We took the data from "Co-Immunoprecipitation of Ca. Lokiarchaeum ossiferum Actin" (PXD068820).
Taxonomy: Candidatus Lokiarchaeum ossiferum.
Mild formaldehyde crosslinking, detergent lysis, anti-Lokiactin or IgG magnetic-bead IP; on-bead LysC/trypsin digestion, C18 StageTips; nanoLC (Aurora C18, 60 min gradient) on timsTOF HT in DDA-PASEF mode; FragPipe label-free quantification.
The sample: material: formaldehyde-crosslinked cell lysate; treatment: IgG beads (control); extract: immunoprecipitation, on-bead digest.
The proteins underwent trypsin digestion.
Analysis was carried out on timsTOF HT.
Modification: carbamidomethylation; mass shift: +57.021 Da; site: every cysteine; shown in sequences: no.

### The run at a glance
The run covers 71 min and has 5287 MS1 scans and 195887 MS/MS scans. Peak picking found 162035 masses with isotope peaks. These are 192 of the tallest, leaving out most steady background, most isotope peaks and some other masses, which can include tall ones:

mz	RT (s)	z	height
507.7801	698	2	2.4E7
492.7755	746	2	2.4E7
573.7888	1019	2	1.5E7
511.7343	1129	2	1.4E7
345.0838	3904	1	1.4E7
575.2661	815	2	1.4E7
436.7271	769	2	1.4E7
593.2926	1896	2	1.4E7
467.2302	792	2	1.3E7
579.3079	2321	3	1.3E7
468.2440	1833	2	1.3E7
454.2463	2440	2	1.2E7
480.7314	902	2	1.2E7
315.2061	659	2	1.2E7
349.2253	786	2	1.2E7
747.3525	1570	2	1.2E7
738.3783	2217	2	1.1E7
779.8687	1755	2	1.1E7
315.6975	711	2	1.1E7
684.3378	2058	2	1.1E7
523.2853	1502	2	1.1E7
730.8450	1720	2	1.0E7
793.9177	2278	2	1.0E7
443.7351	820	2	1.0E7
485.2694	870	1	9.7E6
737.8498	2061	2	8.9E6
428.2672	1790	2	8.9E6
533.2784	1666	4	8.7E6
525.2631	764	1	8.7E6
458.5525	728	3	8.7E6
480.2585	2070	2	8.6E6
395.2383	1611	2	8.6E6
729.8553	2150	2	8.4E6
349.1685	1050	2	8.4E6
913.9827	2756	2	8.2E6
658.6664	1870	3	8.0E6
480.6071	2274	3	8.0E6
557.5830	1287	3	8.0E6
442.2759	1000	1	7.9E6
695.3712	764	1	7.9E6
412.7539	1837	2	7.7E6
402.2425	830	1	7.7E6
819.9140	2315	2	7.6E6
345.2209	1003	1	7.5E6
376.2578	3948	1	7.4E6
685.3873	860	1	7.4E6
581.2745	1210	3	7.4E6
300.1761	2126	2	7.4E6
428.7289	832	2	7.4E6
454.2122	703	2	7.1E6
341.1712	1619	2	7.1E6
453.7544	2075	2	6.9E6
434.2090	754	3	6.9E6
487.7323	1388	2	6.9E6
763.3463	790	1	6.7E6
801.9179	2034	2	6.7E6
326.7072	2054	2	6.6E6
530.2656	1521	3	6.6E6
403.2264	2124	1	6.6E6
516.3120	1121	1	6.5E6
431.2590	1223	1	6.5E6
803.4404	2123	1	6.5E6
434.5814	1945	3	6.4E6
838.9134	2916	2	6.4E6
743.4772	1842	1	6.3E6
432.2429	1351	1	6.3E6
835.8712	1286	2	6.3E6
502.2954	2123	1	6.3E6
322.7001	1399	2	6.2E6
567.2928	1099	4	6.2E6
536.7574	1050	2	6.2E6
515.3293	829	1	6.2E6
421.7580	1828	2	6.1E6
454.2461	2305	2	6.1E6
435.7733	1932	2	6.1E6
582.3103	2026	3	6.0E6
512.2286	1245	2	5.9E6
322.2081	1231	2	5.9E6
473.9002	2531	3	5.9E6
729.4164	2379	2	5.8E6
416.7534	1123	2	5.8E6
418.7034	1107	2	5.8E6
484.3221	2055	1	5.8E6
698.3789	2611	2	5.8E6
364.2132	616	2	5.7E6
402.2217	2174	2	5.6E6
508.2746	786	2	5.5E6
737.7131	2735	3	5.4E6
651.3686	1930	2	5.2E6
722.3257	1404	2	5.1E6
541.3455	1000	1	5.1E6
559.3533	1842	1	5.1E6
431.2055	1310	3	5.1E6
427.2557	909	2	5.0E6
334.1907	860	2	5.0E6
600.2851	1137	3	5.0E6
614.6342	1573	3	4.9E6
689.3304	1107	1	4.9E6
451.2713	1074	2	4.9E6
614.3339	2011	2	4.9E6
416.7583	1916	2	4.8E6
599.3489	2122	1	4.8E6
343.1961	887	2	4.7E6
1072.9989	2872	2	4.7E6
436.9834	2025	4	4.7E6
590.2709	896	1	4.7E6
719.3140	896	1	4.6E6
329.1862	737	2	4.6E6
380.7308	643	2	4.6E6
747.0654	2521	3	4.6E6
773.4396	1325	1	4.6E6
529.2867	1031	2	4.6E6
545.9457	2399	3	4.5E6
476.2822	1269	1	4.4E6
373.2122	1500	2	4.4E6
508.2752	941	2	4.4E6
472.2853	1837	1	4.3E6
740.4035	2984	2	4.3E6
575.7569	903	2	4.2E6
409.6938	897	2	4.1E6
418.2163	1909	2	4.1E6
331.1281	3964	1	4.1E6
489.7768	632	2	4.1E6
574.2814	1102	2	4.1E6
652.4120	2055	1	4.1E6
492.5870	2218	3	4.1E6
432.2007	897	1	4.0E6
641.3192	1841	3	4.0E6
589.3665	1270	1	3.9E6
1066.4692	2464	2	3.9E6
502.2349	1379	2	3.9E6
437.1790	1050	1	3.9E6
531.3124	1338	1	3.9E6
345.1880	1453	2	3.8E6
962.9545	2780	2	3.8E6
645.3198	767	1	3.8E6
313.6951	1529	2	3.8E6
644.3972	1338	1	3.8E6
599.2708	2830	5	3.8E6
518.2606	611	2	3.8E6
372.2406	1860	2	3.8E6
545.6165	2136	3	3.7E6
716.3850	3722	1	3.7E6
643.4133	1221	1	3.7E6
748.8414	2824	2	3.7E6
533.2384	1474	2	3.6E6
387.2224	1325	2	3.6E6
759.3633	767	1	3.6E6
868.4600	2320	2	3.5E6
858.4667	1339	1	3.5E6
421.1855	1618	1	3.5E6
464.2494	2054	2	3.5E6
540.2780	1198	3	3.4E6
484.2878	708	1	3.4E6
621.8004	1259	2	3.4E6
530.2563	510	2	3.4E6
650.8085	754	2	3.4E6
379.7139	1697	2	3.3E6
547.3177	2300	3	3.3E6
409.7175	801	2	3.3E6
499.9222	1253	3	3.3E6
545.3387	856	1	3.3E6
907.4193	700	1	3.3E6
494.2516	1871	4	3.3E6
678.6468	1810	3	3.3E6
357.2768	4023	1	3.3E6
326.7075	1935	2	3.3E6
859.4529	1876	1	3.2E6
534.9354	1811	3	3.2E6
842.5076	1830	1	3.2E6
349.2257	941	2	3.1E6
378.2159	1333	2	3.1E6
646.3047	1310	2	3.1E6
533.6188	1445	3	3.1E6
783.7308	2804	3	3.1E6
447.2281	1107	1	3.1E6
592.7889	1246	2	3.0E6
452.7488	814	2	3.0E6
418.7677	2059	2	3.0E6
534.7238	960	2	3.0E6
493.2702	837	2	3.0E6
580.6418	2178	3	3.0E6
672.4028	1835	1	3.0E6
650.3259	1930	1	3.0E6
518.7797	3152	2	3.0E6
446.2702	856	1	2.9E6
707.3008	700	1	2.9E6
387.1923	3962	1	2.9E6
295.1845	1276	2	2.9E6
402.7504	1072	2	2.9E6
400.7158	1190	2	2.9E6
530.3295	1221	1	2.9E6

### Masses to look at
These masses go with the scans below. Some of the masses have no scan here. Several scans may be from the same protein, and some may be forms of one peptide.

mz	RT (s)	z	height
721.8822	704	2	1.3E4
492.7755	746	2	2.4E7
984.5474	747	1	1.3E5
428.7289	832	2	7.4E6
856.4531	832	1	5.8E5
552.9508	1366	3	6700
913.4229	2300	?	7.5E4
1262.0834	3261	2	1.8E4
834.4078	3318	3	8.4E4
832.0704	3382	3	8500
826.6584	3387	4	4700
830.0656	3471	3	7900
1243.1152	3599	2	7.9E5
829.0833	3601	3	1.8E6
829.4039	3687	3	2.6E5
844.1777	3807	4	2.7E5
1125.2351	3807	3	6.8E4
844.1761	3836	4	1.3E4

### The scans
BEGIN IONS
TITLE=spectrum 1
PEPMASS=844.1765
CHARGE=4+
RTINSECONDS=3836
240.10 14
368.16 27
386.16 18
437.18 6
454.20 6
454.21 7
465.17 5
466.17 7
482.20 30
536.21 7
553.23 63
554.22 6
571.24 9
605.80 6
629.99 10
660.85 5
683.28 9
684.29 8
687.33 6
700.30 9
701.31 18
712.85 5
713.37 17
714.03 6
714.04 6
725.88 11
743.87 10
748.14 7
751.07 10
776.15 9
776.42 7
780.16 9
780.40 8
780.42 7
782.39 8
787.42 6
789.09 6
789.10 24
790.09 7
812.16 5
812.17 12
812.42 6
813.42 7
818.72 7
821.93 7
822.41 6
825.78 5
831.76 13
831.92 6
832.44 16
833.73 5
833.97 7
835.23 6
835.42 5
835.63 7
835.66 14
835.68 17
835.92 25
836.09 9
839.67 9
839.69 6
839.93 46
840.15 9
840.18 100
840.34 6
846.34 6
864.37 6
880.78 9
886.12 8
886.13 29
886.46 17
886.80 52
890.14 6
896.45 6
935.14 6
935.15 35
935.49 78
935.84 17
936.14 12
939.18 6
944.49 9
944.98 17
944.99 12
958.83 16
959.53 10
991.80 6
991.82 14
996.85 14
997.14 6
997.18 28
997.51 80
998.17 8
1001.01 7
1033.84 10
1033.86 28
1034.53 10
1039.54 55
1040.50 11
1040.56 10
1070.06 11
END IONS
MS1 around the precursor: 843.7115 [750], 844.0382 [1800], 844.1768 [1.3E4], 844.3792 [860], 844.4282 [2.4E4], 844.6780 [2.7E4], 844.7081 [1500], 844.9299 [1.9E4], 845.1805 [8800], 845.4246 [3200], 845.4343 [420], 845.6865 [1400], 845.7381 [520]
Fragment matches: y11++ 660.85, y13++ 782.39, y16++ 944.49, y16+++ 629.99, y17++ 1001.01, y18+++ 713.37, y19+++ 751.07, y21+++ 831.76, y22+++ 886.13, y23+++ 935.15, y24+++ 958.83, y25+++ 996.85, y26+++ 1039.54, b3 386.16, b5 571.24, b11++ 687.33, b12++ 743.87, y16-H2O++ 935.49, b2-H2O 240.10, b3-H2O 368.16, b4-H2O 482.20, b5-H2O 553.23, b5-NH3 554.22, b6-H2O 700.30, parent-H2O++++ 839.67, parent-NH3++++ 839.93, parent-NH3++++ M+1 840.18, y16++ M+1 944.99
Plausible peptides:
1) EQQNAFYEILHLPNLNEEQRN[+0.9840]GFIQSLK | 0.60
2) EQQNAFYEILHLPNLNEEQRNGFIQ[+0.9840]SLK | 0.10
3) EQQNAFYEILHLPNLNEEQ[+0.9840]RNGFIQSLK | 0.05

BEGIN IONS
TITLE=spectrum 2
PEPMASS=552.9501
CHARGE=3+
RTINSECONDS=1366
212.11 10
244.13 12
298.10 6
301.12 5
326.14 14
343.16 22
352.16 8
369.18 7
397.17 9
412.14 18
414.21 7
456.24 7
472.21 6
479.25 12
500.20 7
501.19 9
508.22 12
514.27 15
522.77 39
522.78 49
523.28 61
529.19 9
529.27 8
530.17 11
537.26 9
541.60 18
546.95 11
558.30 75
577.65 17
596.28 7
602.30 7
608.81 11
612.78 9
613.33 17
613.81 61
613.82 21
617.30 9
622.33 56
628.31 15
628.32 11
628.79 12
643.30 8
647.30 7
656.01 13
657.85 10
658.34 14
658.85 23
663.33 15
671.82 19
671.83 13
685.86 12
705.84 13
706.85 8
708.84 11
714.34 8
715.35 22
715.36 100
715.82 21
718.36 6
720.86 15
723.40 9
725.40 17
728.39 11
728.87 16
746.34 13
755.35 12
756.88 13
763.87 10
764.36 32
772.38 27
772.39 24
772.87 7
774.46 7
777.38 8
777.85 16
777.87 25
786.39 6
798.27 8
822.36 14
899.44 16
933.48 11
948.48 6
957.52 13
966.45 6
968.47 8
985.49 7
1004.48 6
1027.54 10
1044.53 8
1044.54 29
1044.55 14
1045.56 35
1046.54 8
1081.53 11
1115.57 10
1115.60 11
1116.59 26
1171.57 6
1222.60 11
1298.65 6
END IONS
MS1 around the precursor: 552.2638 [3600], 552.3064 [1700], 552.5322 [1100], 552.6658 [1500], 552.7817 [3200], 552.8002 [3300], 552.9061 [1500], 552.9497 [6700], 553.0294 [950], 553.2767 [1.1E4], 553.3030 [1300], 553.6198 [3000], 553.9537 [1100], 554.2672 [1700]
Fragment matches: none made
Plausible peptides: no peptide assigned

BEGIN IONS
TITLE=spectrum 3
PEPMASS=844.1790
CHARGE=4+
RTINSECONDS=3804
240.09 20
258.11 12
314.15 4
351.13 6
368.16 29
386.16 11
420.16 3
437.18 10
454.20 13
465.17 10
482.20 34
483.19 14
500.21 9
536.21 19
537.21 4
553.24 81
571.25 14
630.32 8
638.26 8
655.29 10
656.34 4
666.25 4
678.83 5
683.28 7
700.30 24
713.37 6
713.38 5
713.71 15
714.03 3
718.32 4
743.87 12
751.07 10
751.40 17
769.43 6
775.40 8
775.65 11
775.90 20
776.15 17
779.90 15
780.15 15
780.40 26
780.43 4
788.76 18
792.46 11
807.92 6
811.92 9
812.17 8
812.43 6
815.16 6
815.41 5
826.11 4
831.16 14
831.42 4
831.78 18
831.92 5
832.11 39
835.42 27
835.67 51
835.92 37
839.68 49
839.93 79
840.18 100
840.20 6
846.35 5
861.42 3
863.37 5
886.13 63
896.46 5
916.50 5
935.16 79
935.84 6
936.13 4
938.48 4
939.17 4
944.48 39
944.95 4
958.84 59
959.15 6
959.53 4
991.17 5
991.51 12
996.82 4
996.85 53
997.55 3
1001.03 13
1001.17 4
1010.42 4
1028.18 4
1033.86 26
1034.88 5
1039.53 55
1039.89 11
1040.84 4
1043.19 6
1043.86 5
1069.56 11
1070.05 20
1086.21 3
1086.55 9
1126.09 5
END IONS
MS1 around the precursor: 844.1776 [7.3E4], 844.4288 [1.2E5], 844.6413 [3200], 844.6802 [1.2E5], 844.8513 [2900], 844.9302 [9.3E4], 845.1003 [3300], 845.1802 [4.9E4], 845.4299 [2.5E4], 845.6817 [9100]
Fragment matches: y7 792.46, y16++ 944.48, y17++ 1001.03, y18++ 1069.56, y18+++ 713.37, y19++ 1126.09, y19+++ 751.07, y20+++ 788.76, y21+++ 831.78, y22+++ 886.13, y23+++ 935.16, y24+++ 958.84, y25+++ 996.85, y26+++ 1039.53, y26++++ 779.90, y27++++ 811.92, b2 258.11, b3 386.16, b4 500.21, b5 571.25, b6 718.32, b8 1010.42, b12++ 743.87, b21+++ 861.42, b3-H2O 368.16, b4-H2O 482.20, b4-NH3 483.19, b5-H2O 553.24, b6-H2O 700.30, b7-H2O 863.37, b11-NH3++ 678.83, parent-H2O++++ 839.68, parent-NH3++++ 839.93, int. QNA 314.15, y19+++ M+1 751.40, y26++++ M+1 780.15, y26++++ M+2 780.40, y27++++ M+1 812.17, y21+++ M+1 832.11, parent-NH3++++ M+1 840.18, y18++ M+1 1070.05
Plausible peptides:
1) EQQNAFYEILHLPNLNEEQRN[+0.9840]GFIQSLK | 0.60
2) EQQNAFYEILHLPN[+0.9840]LNEEQRNGFIQSLK | 0.10
3) EQQNAFYEILHLPNLN[+0.9840]EEQRNGFIQSLK | 0.10

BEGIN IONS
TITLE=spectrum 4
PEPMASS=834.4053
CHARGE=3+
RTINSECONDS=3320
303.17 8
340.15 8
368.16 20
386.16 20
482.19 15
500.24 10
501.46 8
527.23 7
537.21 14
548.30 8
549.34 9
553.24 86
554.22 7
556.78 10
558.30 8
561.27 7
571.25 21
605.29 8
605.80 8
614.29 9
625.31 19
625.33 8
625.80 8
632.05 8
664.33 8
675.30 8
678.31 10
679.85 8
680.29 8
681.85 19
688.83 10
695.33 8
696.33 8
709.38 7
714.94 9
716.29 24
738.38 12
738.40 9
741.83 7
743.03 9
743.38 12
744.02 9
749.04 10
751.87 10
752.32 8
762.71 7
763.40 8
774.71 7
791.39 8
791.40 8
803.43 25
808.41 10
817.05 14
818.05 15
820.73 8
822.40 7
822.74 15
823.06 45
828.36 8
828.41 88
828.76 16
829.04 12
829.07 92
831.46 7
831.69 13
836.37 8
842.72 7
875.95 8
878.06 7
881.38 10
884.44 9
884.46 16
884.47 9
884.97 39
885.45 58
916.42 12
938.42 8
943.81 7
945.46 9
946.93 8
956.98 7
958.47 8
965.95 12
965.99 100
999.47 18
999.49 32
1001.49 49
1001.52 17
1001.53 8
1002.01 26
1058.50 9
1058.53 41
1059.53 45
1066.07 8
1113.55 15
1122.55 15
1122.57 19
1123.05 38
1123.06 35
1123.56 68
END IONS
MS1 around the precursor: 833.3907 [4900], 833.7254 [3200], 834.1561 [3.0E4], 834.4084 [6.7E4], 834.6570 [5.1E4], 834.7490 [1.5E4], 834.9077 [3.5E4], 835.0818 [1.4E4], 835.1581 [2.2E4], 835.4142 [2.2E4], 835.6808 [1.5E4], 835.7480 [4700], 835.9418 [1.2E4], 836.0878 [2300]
Fragment matches: none made
Plausible peptides: unassigned

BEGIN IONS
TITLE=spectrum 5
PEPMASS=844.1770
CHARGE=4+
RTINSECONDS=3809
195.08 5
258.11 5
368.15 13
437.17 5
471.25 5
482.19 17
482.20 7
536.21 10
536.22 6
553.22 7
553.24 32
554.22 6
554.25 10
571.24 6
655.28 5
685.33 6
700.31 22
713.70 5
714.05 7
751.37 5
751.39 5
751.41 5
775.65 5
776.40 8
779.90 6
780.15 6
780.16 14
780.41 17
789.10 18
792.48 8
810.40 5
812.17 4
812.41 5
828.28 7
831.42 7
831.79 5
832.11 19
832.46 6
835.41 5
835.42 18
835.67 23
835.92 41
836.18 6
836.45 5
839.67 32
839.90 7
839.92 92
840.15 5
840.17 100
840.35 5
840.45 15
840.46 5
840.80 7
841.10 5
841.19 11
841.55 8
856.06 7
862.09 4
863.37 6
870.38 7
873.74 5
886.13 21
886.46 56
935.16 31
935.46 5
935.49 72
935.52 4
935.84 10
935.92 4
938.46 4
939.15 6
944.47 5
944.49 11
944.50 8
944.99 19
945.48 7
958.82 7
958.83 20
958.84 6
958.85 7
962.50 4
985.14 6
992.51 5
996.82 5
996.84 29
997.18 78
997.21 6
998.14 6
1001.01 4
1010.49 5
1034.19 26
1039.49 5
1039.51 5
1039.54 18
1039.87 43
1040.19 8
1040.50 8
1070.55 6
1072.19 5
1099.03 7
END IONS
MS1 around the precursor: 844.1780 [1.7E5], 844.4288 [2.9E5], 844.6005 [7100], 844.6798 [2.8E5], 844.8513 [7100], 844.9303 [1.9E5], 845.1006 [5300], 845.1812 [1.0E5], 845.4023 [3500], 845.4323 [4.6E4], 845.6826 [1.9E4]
Fragment matches: y16++ 944.49, y17++ 1001.01, y22+++ 886.13, y23+++ 935.16, y24+++ 958.83, y25+++ 996.84, y26+++ 1039.54, y26++++ 779.90, b2 258.11, b5 571.24, y16-H2O++ 935.49, y17-NH3++ 992.51, b3-H2O 368.15, b4-H2O 482.20, b5-H2O 553.24, b5-NH3 554.22, b6-H2O 700.31, b7-H2O 863.37, parent-H2O++++ 839.67, parent-NH3++++ 839.92, y26++++ M+1 780.15, parent-NH3++++ M+1 840.17, y22+++ M+1 886.46, y16++ M+1 944.99, y25+++ M+1 997.18, y26+++ M+1 1039.87
Plausible peptides:
1) EQQNAFYEILHLPNLNEEQRN[+0.9840]GFIQSLK | 0.35
2) EQQNAFYEILHLPNLN[+0.9840]EEQRNGFIQSLK | 0.05
3) EQQNAFYEILHLPN[+0.9840]LNEEQRNGFIQSLK | 0.05

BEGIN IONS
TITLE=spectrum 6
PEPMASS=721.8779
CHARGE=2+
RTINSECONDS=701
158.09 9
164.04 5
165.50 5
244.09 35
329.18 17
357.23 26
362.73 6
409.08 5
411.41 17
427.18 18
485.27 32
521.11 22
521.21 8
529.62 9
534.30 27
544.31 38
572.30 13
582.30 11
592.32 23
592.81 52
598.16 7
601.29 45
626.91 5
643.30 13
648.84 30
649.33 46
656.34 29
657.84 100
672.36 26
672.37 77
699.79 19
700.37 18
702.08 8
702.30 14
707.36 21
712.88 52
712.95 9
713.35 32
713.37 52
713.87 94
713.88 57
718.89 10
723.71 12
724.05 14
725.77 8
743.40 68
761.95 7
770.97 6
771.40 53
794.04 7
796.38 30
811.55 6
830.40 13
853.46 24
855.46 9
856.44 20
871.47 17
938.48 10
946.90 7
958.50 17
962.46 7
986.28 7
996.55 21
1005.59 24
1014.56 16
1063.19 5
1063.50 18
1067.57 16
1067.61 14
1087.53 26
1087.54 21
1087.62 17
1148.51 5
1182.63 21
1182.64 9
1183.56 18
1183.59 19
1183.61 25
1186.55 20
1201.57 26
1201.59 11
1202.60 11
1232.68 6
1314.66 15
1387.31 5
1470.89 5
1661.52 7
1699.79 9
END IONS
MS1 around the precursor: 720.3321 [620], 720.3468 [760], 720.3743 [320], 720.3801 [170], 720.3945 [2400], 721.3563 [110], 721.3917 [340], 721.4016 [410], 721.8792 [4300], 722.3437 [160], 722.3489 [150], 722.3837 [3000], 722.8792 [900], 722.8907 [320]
Fragment matches: y6 672.37, y7 743.40, y8 871.47, y9 958.50, y10 1087.53, y11 1201.57, y11++ 601.29, y12 1314.66, y12++ 657.84, b4 485.27, b5 572.30, b6 700.37, b7 771.40, b9 996.55, b10 1067.57, b10++ 534.30, b11 1182.63, b12++ 648.84, y8-H2O 853.46, y11-H2O 1183.56, y12-NH3++ 649.33, a5 544.31, parent-H2O++ 712.88, parent-NH3++ 713.37
Plausible peptides:
1) KLNESQAPKADNK | 0.99

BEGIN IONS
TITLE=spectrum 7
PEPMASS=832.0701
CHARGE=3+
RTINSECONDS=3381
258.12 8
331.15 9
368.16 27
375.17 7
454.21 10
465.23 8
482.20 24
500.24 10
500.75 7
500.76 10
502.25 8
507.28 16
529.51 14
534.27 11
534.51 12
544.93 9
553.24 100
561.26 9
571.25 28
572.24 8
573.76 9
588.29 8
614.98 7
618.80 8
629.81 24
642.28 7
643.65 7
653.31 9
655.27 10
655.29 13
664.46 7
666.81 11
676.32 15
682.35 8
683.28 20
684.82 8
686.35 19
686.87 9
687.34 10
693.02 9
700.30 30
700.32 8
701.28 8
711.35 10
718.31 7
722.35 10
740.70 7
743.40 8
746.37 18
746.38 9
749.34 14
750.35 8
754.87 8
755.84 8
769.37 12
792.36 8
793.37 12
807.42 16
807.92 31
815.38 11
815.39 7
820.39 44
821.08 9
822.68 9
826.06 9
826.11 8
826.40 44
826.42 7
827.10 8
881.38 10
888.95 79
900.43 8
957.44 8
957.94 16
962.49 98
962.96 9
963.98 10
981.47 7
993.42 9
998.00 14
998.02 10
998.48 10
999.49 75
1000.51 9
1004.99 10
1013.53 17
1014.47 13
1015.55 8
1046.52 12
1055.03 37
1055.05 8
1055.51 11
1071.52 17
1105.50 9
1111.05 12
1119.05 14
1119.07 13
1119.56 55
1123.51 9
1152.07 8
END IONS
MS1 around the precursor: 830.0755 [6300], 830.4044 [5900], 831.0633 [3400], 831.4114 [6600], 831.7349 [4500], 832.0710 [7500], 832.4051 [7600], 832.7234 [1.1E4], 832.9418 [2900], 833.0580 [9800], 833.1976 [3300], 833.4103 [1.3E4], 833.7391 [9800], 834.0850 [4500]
Fragment matches: y3 454.21, y10++ 629.81, y11++ 686.35, y13++ 807.42, y14++ 888.95, y15++ 962.49, y16++ 998.00, y17++ 1055.03, y18++ 1119.05, y18+++ 746.37, b5 571.25, b6 718.31, b7 881.38, b9 1123.51, b11++ 687.34, y17-NH3++ 1046.52, b3-H2O 368.16, b4-H2O 482.20, b5-H2O 553.24, b6-H2O 700.30, b6-NH3 701.28, b9-H2O 1105.50, parent-H2O+++ 826.06, parent-NH3+++ 826.40
Plausible peptides:
1) EQQNAFYEILHLPNLTEEQR plus a sodium ion in place of a proton (+21.982 Da), site not determined | 0.90

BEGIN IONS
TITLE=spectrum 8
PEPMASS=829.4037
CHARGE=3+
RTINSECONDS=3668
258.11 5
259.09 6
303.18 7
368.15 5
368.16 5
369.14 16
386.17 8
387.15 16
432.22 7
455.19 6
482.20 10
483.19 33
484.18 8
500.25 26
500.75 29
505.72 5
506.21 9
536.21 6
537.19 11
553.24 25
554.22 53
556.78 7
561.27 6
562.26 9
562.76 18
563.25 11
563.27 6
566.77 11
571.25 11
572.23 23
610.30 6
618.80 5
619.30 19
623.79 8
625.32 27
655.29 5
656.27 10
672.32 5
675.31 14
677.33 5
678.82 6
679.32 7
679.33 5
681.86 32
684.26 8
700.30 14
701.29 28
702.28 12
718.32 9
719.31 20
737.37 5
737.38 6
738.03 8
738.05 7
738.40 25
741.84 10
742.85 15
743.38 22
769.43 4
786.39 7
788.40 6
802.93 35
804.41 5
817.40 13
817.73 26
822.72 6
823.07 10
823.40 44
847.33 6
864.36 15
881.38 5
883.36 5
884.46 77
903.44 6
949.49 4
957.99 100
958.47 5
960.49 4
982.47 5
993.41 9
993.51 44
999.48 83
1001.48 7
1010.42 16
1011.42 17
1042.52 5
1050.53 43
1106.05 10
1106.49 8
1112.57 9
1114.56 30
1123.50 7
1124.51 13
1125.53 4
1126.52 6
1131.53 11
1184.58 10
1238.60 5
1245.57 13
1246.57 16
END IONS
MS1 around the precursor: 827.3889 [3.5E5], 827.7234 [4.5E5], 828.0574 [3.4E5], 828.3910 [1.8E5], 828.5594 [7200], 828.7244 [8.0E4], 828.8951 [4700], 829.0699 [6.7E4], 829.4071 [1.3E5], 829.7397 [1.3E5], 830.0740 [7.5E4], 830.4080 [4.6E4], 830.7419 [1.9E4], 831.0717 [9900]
Fragment matches: y2 303.18, y3 432.22, y4 561.27, y5 675.31, y6 788.40, y8 999.48, y8++ 500.25, y9 1112.57, y9++ 556.78, y10++ 625.32, y11++ 681.86, y12++ 738.40, y13++ 802.93, y14++ 884.46, y15++ 957.99, y16++ 993.51, y17++ 1050.53, y18++ 1114.56, y18+++ 743.38, b2 258.11, b3 386.17, b5 571.25, b6 718.32, b7 881.38, b8 1010.42, b9 1123.50, y8-NH3 982.47, y18-NH3++ 1106.05, b3-H2O 368.16, b3-NH3 369.14, b4-H2O 482.20, b4-NH3 483.19, b5-H2O 553.24, b5-NH3 554.22, b6-H2O 700.30, b6-NH3 701.29, b7-NH3 864.36, b8-NH3 993.41, b9-NH3 1106.49, b11-NH3++ 678.82, parent-H2O+++ 823.07, parent-NH3+++ 823.40, int. EE 259.09, int. EEQ 387.15, y8++ M+1 500.75, b11-NH3++ M+1 679.32, b6 M+1 719.31, b8 M+1 1011.42, b9 M+1 1124.51
Plausible peptides:
1) EQQNAFYEILHLPNLNEEQR as its M+1 isotope | 0.90

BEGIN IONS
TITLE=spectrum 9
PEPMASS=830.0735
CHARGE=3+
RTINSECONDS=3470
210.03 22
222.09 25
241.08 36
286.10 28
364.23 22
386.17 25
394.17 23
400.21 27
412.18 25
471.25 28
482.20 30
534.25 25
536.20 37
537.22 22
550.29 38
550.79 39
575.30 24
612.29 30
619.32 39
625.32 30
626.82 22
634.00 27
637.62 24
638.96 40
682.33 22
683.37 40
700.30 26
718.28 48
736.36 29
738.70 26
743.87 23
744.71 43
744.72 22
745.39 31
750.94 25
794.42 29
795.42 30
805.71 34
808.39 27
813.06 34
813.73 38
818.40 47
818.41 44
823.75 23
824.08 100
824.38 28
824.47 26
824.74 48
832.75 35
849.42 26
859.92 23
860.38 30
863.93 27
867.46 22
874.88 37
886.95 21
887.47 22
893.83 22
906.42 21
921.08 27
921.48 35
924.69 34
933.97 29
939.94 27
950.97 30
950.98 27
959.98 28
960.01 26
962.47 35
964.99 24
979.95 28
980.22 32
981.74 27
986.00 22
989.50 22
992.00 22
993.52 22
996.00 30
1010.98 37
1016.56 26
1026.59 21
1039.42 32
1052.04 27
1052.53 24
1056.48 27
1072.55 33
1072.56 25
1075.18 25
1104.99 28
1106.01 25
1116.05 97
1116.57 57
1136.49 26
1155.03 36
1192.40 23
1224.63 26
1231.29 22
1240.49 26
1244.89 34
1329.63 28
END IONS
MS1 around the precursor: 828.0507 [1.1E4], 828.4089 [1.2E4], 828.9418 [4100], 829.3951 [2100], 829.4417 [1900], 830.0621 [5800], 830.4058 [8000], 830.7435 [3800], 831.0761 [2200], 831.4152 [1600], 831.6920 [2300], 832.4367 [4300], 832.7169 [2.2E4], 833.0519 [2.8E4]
Fragment matches: none made
Plausible peptides: no confident match

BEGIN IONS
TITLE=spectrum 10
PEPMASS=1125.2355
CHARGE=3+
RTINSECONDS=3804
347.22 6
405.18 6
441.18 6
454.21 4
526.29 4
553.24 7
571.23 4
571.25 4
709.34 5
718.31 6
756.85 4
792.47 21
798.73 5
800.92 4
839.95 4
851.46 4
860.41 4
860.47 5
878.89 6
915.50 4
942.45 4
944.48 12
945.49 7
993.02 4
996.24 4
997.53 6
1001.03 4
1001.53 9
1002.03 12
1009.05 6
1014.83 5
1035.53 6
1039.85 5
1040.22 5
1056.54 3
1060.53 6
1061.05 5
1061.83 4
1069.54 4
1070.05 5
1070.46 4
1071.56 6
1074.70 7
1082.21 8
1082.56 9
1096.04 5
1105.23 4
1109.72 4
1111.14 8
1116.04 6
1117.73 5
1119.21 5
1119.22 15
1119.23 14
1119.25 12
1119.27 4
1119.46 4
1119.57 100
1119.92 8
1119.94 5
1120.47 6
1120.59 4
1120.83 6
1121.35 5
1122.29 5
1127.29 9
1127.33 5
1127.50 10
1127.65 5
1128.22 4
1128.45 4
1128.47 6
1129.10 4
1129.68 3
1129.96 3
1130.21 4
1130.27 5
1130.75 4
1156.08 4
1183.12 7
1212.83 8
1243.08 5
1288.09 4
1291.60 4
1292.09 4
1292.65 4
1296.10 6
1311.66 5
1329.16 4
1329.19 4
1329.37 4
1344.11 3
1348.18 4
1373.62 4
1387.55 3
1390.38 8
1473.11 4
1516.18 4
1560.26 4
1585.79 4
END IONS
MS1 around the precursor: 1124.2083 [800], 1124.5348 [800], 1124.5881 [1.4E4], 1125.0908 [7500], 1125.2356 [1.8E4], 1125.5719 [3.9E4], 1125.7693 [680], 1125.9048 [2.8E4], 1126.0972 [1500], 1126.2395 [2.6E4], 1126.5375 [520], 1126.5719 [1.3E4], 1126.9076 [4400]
Fragment matches: y3 347.22, y7 792.47, y16++ 944.48, y17++ 1001.03, y18++ 1069.54, y27+++ 1082.21, b5 571.25, b6 718.31, b11 1373.62, b21++ 1291.60, y18-H2O++ 1060.53, y18-NH3++ 1061.05, b5-H2O 553.24, parent-H2O+++ 1119.22, parent-NH3+++ 1119.57, y17++ M+1 1001.53, y17++ M+2 1002.03
Plausible peptides:
1) EQQNAFYEILHLPNLNEEQRN[+0.9840]GFIQSLK | 0.40

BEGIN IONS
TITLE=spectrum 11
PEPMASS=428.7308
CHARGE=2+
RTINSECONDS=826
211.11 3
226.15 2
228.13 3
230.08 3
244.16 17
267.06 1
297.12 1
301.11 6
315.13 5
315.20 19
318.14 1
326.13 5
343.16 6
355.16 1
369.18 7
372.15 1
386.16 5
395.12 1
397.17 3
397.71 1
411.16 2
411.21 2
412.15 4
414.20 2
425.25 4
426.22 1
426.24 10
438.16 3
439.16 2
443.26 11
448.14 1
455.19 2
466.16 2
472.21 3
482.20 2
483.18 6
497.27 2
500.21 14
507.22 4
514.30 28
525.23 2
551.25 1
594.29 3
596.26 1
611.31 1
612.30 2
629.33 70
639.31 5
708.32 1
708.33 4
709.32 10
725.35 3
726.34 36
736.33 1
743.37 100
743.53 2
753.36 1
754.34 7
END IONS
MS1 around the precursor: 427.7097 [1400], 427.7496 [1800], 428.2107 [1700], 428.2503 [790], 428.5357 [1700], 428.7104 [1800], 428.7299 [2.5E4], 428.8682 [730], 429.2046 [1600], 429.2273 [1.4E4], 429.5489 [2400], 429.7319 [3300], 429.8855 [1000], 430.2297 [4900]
Fragment matches: y2 244.16, y3 315.20, y4 443.26, y5 514.30, y6 629.33, y7 743.37, b2 228.13, b3 343.16, b4 414.20, y4-H2O 425.25, y4-NH3 426.24, y5-NH3 497.27, y6-H2O 611.31, y6-NH3 612.30, y7-H2O 725.35, y7-NH3 726.34, b2-NH3 211.11, b3-NH3 326.13, b4-NH3 397.17, b5-NH3 525.23, b6-NH3 596.26, int. ND 230.08, int. NDA 301.11, int. DAQ 315.13, int. DAQA 386.16
Plausible peptides:
1) LNDAQAPK | 0.99

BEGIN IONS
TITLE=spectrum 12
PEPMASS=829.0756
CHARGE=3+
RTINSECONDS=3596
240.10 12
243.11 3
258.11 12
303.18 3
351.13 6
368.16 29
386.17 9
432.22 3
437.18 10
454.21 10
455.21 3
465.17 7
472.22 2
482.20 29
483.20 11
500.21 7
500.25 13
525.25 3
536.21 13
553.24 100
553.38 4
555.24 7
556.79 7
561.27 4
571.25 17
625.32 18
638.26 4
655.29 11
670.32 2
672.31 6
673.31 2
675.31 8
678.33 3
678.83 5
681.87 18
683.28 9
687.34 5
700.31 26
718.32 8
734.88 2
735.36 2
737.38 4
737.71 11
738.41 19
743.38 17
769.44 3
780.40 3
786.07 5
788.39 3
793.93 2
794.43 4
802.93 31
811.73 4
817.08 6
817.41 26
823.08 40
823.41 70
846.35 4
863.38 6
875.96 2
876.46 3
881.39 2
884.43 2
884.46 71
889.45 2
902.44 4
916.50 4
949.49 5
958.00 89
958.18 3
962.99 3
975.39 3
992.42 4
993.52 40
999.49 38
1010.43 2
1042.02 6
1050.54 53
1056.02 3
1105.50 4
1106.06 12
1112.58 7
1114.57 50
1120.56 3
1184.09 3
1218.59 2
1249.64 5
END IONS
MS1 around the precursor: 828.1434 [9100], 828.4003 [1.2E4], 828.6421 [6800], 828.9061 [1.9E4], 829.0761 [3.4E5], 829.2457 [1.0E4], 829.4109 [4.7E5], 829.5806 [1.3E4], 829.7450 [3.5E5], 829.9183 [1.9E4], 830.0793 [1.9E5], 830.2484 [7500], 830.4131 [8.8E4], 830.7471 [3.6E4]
Fragment matches: y3 432.22, y4 561.27, y5 675.31, y6 788.39, y7 902.44, y8 999.49, y8++ 500.25, y9 1112.58, y9++ 556.79, y10 1249.64, y10++ 625.32, y11++ 681.87, y12++ 738.41, y13++ 802.93, y14++ 884.46, y15++ 958.00, y16++ 993.52, y17++ 1050.54, y18++ 1114.57, y18+++ 743.38, y19+++ 786.07, b2 258.11, b3 386.17, b4 500.21, b5 571.25, b6 718.32, b7 881.39, b8 1010.43, b11++ 687.34, b16++ 962.99, y7-H2O 884.43, y13-H2O++ 793.93, y15-NH3++ 949.49, y17-NH3++ 1042.02, y18-NH3++ 1106.06, b2-H2O 240.10, b3-H2O 368.16, b4-H2O 482.20, b5-H2O 553.24, b6-H2O 700.31, b7-H2O 863.38, b8-H2O 992.42, b9-H2O 1105.50, b10-H2O 1218.59, b11-H2O++ 678.33, b12-H2O++ 734.88, b12-NH3++ 735.36, a4 472.22, parent-H2O+++ 823.08, parent-NH3+++ 823.41, b11-H2O++ M+1 678.83
Plausible peptides:
1) EQQNAFYEILHLPNLNEEQR | 0.99

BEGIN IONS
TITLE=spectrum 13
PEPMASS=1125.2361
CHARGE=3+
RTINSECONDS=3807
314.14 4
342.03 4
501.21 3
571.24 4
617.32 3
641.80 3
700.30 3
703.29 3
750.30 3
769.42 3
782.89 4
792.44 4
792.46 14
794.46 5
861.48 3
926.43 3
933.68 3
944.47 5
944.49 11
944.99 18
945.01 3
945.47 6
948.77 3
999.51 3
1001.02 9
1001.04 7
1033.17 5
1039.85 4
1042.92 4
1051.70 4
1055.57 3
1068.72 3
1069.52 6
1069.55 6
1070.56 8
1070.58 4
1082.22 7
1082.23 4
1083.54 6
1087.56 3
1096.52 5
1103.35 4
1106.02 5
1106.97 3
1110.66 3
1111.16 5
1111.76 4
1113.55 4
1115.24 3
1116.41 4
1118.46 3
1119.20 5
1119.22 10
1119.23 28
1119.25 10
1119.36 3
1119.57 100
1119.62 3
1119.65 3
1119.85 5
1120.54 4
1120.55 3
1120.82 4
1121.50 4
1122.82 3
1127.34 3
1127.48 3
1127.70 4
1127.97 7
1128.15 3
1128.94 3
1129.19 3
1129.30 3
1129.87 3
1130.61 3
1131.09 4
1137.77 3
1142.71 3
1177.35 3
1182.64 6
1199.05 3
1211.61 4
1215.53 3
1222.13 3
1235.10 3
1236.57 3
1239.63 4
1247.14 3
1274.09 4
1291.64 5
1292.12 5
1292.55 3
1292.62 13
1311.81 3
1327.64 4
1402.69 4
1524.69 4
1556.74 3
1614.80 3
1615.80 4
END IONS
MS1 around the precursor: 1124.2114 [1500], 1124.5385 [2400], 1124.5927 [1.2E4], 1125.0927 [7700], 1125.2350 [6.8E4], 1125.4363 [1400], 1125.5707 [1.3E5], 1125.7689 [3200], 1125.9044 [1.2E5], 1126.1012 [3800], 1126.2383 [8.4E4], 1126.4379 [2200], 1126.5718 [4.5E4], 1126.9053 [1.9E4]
Fragment matches: y7 792.46, y16++ 944.49, y17++ 1001.02, y18++ 1069.55, y20++ 1182.64, y21++ 1247.14, y27+++ 1082.22, b5 571.24, b10 1236.57, b21++ 1291.64, b6-H2O 700.30, parent-H2O+++ 1119.23, parent-NH3+++ 1119.57, y16++ M+1 944.99
Plausible peptides:
1) EQQNAFYEILHLPNLNEEQRN[+0.9840]GFIQSLK | 0.25

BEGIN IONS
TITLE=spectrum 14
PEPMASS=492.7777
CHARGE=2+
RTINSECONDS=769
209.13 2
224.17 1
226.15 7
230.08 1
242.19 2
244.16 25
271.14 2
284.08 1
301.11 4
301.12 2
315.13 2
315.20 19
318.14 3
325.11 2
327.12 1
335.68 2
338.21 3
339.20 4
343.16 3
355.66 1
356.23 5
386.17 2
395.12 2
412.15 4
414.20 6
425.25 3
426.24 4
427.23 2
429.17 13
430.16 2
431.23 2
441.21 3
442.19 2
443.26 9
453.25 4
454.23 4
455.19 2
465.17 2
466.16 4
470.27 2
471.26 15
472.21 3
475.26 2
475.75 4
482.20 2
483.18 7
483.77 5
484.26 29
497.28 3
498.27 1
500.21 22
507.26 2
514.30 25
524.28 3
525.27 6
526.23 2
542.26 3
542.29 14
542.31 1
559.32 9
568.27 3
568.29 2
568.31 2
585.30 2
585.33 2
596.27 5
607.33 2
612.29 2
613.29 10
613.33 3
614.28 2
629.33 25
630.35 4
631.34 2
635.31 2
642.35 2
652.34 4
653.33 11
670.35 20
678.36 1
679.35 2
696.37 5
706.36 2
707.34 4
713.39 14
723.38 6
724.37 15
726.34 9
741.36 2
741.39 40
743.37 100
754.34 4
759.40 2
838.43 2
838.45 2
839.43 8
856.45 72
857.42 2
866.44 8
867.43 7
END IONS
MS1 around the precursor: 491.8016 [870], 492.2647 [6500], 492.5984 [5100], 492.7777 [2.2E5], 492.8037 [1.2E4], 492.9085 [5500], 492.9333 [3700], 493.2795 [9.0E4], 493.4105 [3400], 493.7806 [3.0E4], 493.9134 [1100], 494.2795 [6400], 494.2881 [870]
Compared with scan 11, this peptide measures about 128.09 Da heavier. Recurring here: that scan's y2, y3, y4, y5, y6 and y7. Shifted by that mass: that scan's b2 to 356.23 (b3 here), b3 to 471.26 (b4 here), b4 to 542.29 (b5 here).
Fragment matches: y2 244.16, y3 315.20, y4 443.26, y5 514.30, y6 629.33, y7 743.37, y8 856.45, b2 242.19, b3 356.23, b4 471.26, b5 542.29, b6 670.35, b6++ 335.68, b7 741.39, b8 838.45, y4-H2O 425.25, y4-NH3 426.24, y5-NH3 497.28, y6-NH3 612.29, y7-NH3 726.34, y8-NH3 839.43, b3-H2O 338.21, b3-NH3 339.20, b4-H2O 453.25, b4-NH3 454.23, b5-H2O 524.28, b5-NH3 525.27, b6-H2O 652.34, b6-NH3 653.33, b7-H2O 723.38, b7-NH3 724.37, a6 642.35, a7 713.39, parent-H2O++ 483.77, parent-NH3++ 484.26, int. ND 230.08, int. DAQ 315.13, int. DAQA 386.17, int. LNDA 414.20, int. NDAQ 429.17
Plausible peptides:
1) KLNDAQAPK | 0.99

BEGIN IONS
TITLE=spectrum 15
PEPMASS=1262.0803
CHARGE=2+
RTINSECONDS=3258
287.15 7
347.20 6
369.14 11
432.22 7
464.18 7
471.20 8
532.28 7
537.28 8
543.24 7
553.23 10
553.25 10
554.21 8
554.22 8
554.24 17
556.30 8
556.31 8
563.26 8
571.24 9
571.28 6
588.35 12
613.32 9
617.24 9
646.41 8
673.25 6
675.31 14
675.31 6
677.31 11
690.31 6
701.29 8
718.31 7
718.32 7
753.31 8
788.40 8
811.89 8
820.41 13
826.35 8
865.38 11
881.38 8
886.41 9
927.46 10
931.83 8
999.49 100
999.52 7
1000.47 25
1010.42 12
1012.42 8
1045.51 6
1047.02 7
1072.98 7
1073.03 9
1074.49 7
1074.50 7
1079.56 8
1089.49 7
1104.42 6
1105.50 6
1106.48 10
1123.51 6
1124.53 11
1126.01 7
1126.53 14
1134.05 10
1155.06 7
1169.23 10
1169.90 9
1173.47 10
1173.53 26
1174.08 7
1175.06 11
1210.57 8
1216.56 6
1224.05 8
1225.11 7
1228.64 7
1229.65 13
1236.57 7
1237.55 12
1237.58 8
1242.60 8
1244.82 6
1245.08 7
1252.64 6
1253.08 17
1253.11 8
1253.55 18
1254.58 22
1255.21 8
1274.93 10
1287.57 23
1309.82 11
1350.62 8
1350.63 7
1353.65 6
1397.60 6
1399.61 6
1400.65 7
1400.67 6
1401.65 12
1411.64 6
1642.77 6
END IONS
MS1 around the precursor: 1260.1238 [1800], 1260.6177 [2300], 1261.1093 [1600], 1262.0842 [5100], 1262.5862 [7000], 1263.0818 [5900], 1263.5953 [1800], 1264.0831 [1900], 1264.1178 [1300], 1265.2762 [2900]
Fragment matches: none made
Plausible peptides: not identified

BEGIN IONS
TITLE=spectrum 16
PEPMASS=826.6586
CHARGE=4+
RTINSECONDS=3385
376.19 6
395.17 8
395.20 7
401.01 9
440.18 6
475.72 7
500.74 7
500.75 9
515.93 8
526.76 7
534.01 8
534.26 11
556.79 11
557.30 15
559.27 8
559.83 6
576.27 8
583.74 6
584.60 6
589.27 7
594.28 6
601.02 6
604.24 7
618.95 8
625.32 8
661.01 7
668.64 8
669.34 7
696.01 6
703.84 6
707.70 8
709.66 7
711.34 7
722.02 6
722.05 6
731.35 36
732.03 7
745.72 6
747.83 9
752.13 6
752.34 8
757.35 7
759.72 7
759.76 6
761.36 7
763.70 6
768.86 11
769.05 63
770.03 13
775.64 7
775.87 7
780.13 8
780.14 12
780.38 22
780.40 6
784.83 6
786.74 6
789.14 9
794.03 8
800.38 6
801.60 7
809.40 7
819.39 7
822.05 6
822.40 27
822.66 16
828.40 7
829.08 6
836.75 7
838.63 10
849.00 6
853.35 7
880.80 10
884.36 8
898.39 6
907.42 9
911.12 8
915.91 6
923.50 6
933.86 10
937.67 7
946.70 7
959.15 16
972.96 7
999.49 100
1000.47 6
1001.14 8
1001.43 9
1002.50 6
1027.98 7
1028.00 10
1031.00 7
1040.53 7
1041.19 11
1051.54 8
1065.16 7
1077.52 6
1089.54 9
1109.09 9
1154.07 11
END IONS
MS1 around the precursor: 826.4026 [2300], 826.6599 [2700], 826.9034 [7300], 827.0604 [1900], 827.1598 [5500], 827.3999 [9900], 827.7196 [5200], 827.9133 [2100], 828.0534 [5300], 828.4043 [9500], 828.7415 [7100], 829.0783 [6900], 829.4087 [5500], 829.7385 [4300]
Fragment matches: none made
Plausible peptides: unassigned

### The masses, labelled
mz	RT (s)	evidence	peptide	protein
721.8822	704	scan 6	KLNESQAPKADNK	spa of Staphylococcus aureus, a contaminant
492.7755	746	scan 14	KLNDAQAPK	spa of Staphylococcus aureus, a contaminant
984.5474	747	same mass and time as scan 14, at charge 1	KLNDAQAPK	spa of Staphylococcus aureus, a contaminant
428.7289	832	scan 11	LNDAQAPK	spa of Staphylococcus aureus, a contaminant
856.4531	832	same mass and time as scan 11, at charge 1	LNDAQAPK	spa of Staphylococcus aureus, a contaminant
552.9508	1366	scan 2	unassigned	-
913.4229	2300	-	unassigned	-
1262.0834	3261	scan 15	unassigned	-
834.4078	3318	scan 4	unassigned	-
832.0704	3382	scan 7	EQQNAFYEILHLPNLTEEQR with a sodium ion in place of a proton (+21.982 Da) (unlocalised)	spa of Staphylococcus aureus, a contaminant
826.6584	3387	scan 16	unassigned	-
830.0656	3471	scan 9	unassigned	-
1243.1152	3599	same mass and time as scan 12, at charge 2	EQQNAFYEILHLPNLNEEQR	spa of Staphylococcus aureus, a contaminant
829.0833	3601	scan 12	EQQNAFYEILHLPNLNEEQR	spa of Staphylococcus aureus, a contaminant
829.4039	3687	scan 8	EQQNAFYEILHLPNLNEEQR as its M+1 isotope	spa of Staphylococcus aureus, a contaminant
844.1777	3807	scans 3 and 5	EQQNAFYEILHLPNLNEEQRN[+0.9840]GFIQSLK (site uncertain)	spa of Staphylococcus aureus, a contaminant
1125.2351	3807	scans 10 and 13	EQQNAFYEILHLPNLNEEQRN[+0.9840]GFIQSLK (only a guess)	spa of Staphylococcus aureus, a contaminant, if the peptide is right
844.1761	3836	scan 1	EQQNAFYEILHLPNLNEEQRN[+0.9840]GFIQSLK (uncertain)	spa of Staphylococcus aureus, a contaminant, if the peptide is right

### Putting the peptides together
- Scans 3, 6, 7, 8, 11, 12 and 14: 6 peptides of Immunoglobulin G-binding protein A (spa, P38507, Staphylococcus aureus), a common contaminant. These scans cover residues 203-215, 219-246, 261-269 and 277-296 of its 508 residues. Scans 1, 5, 10 and 13 may belong here too.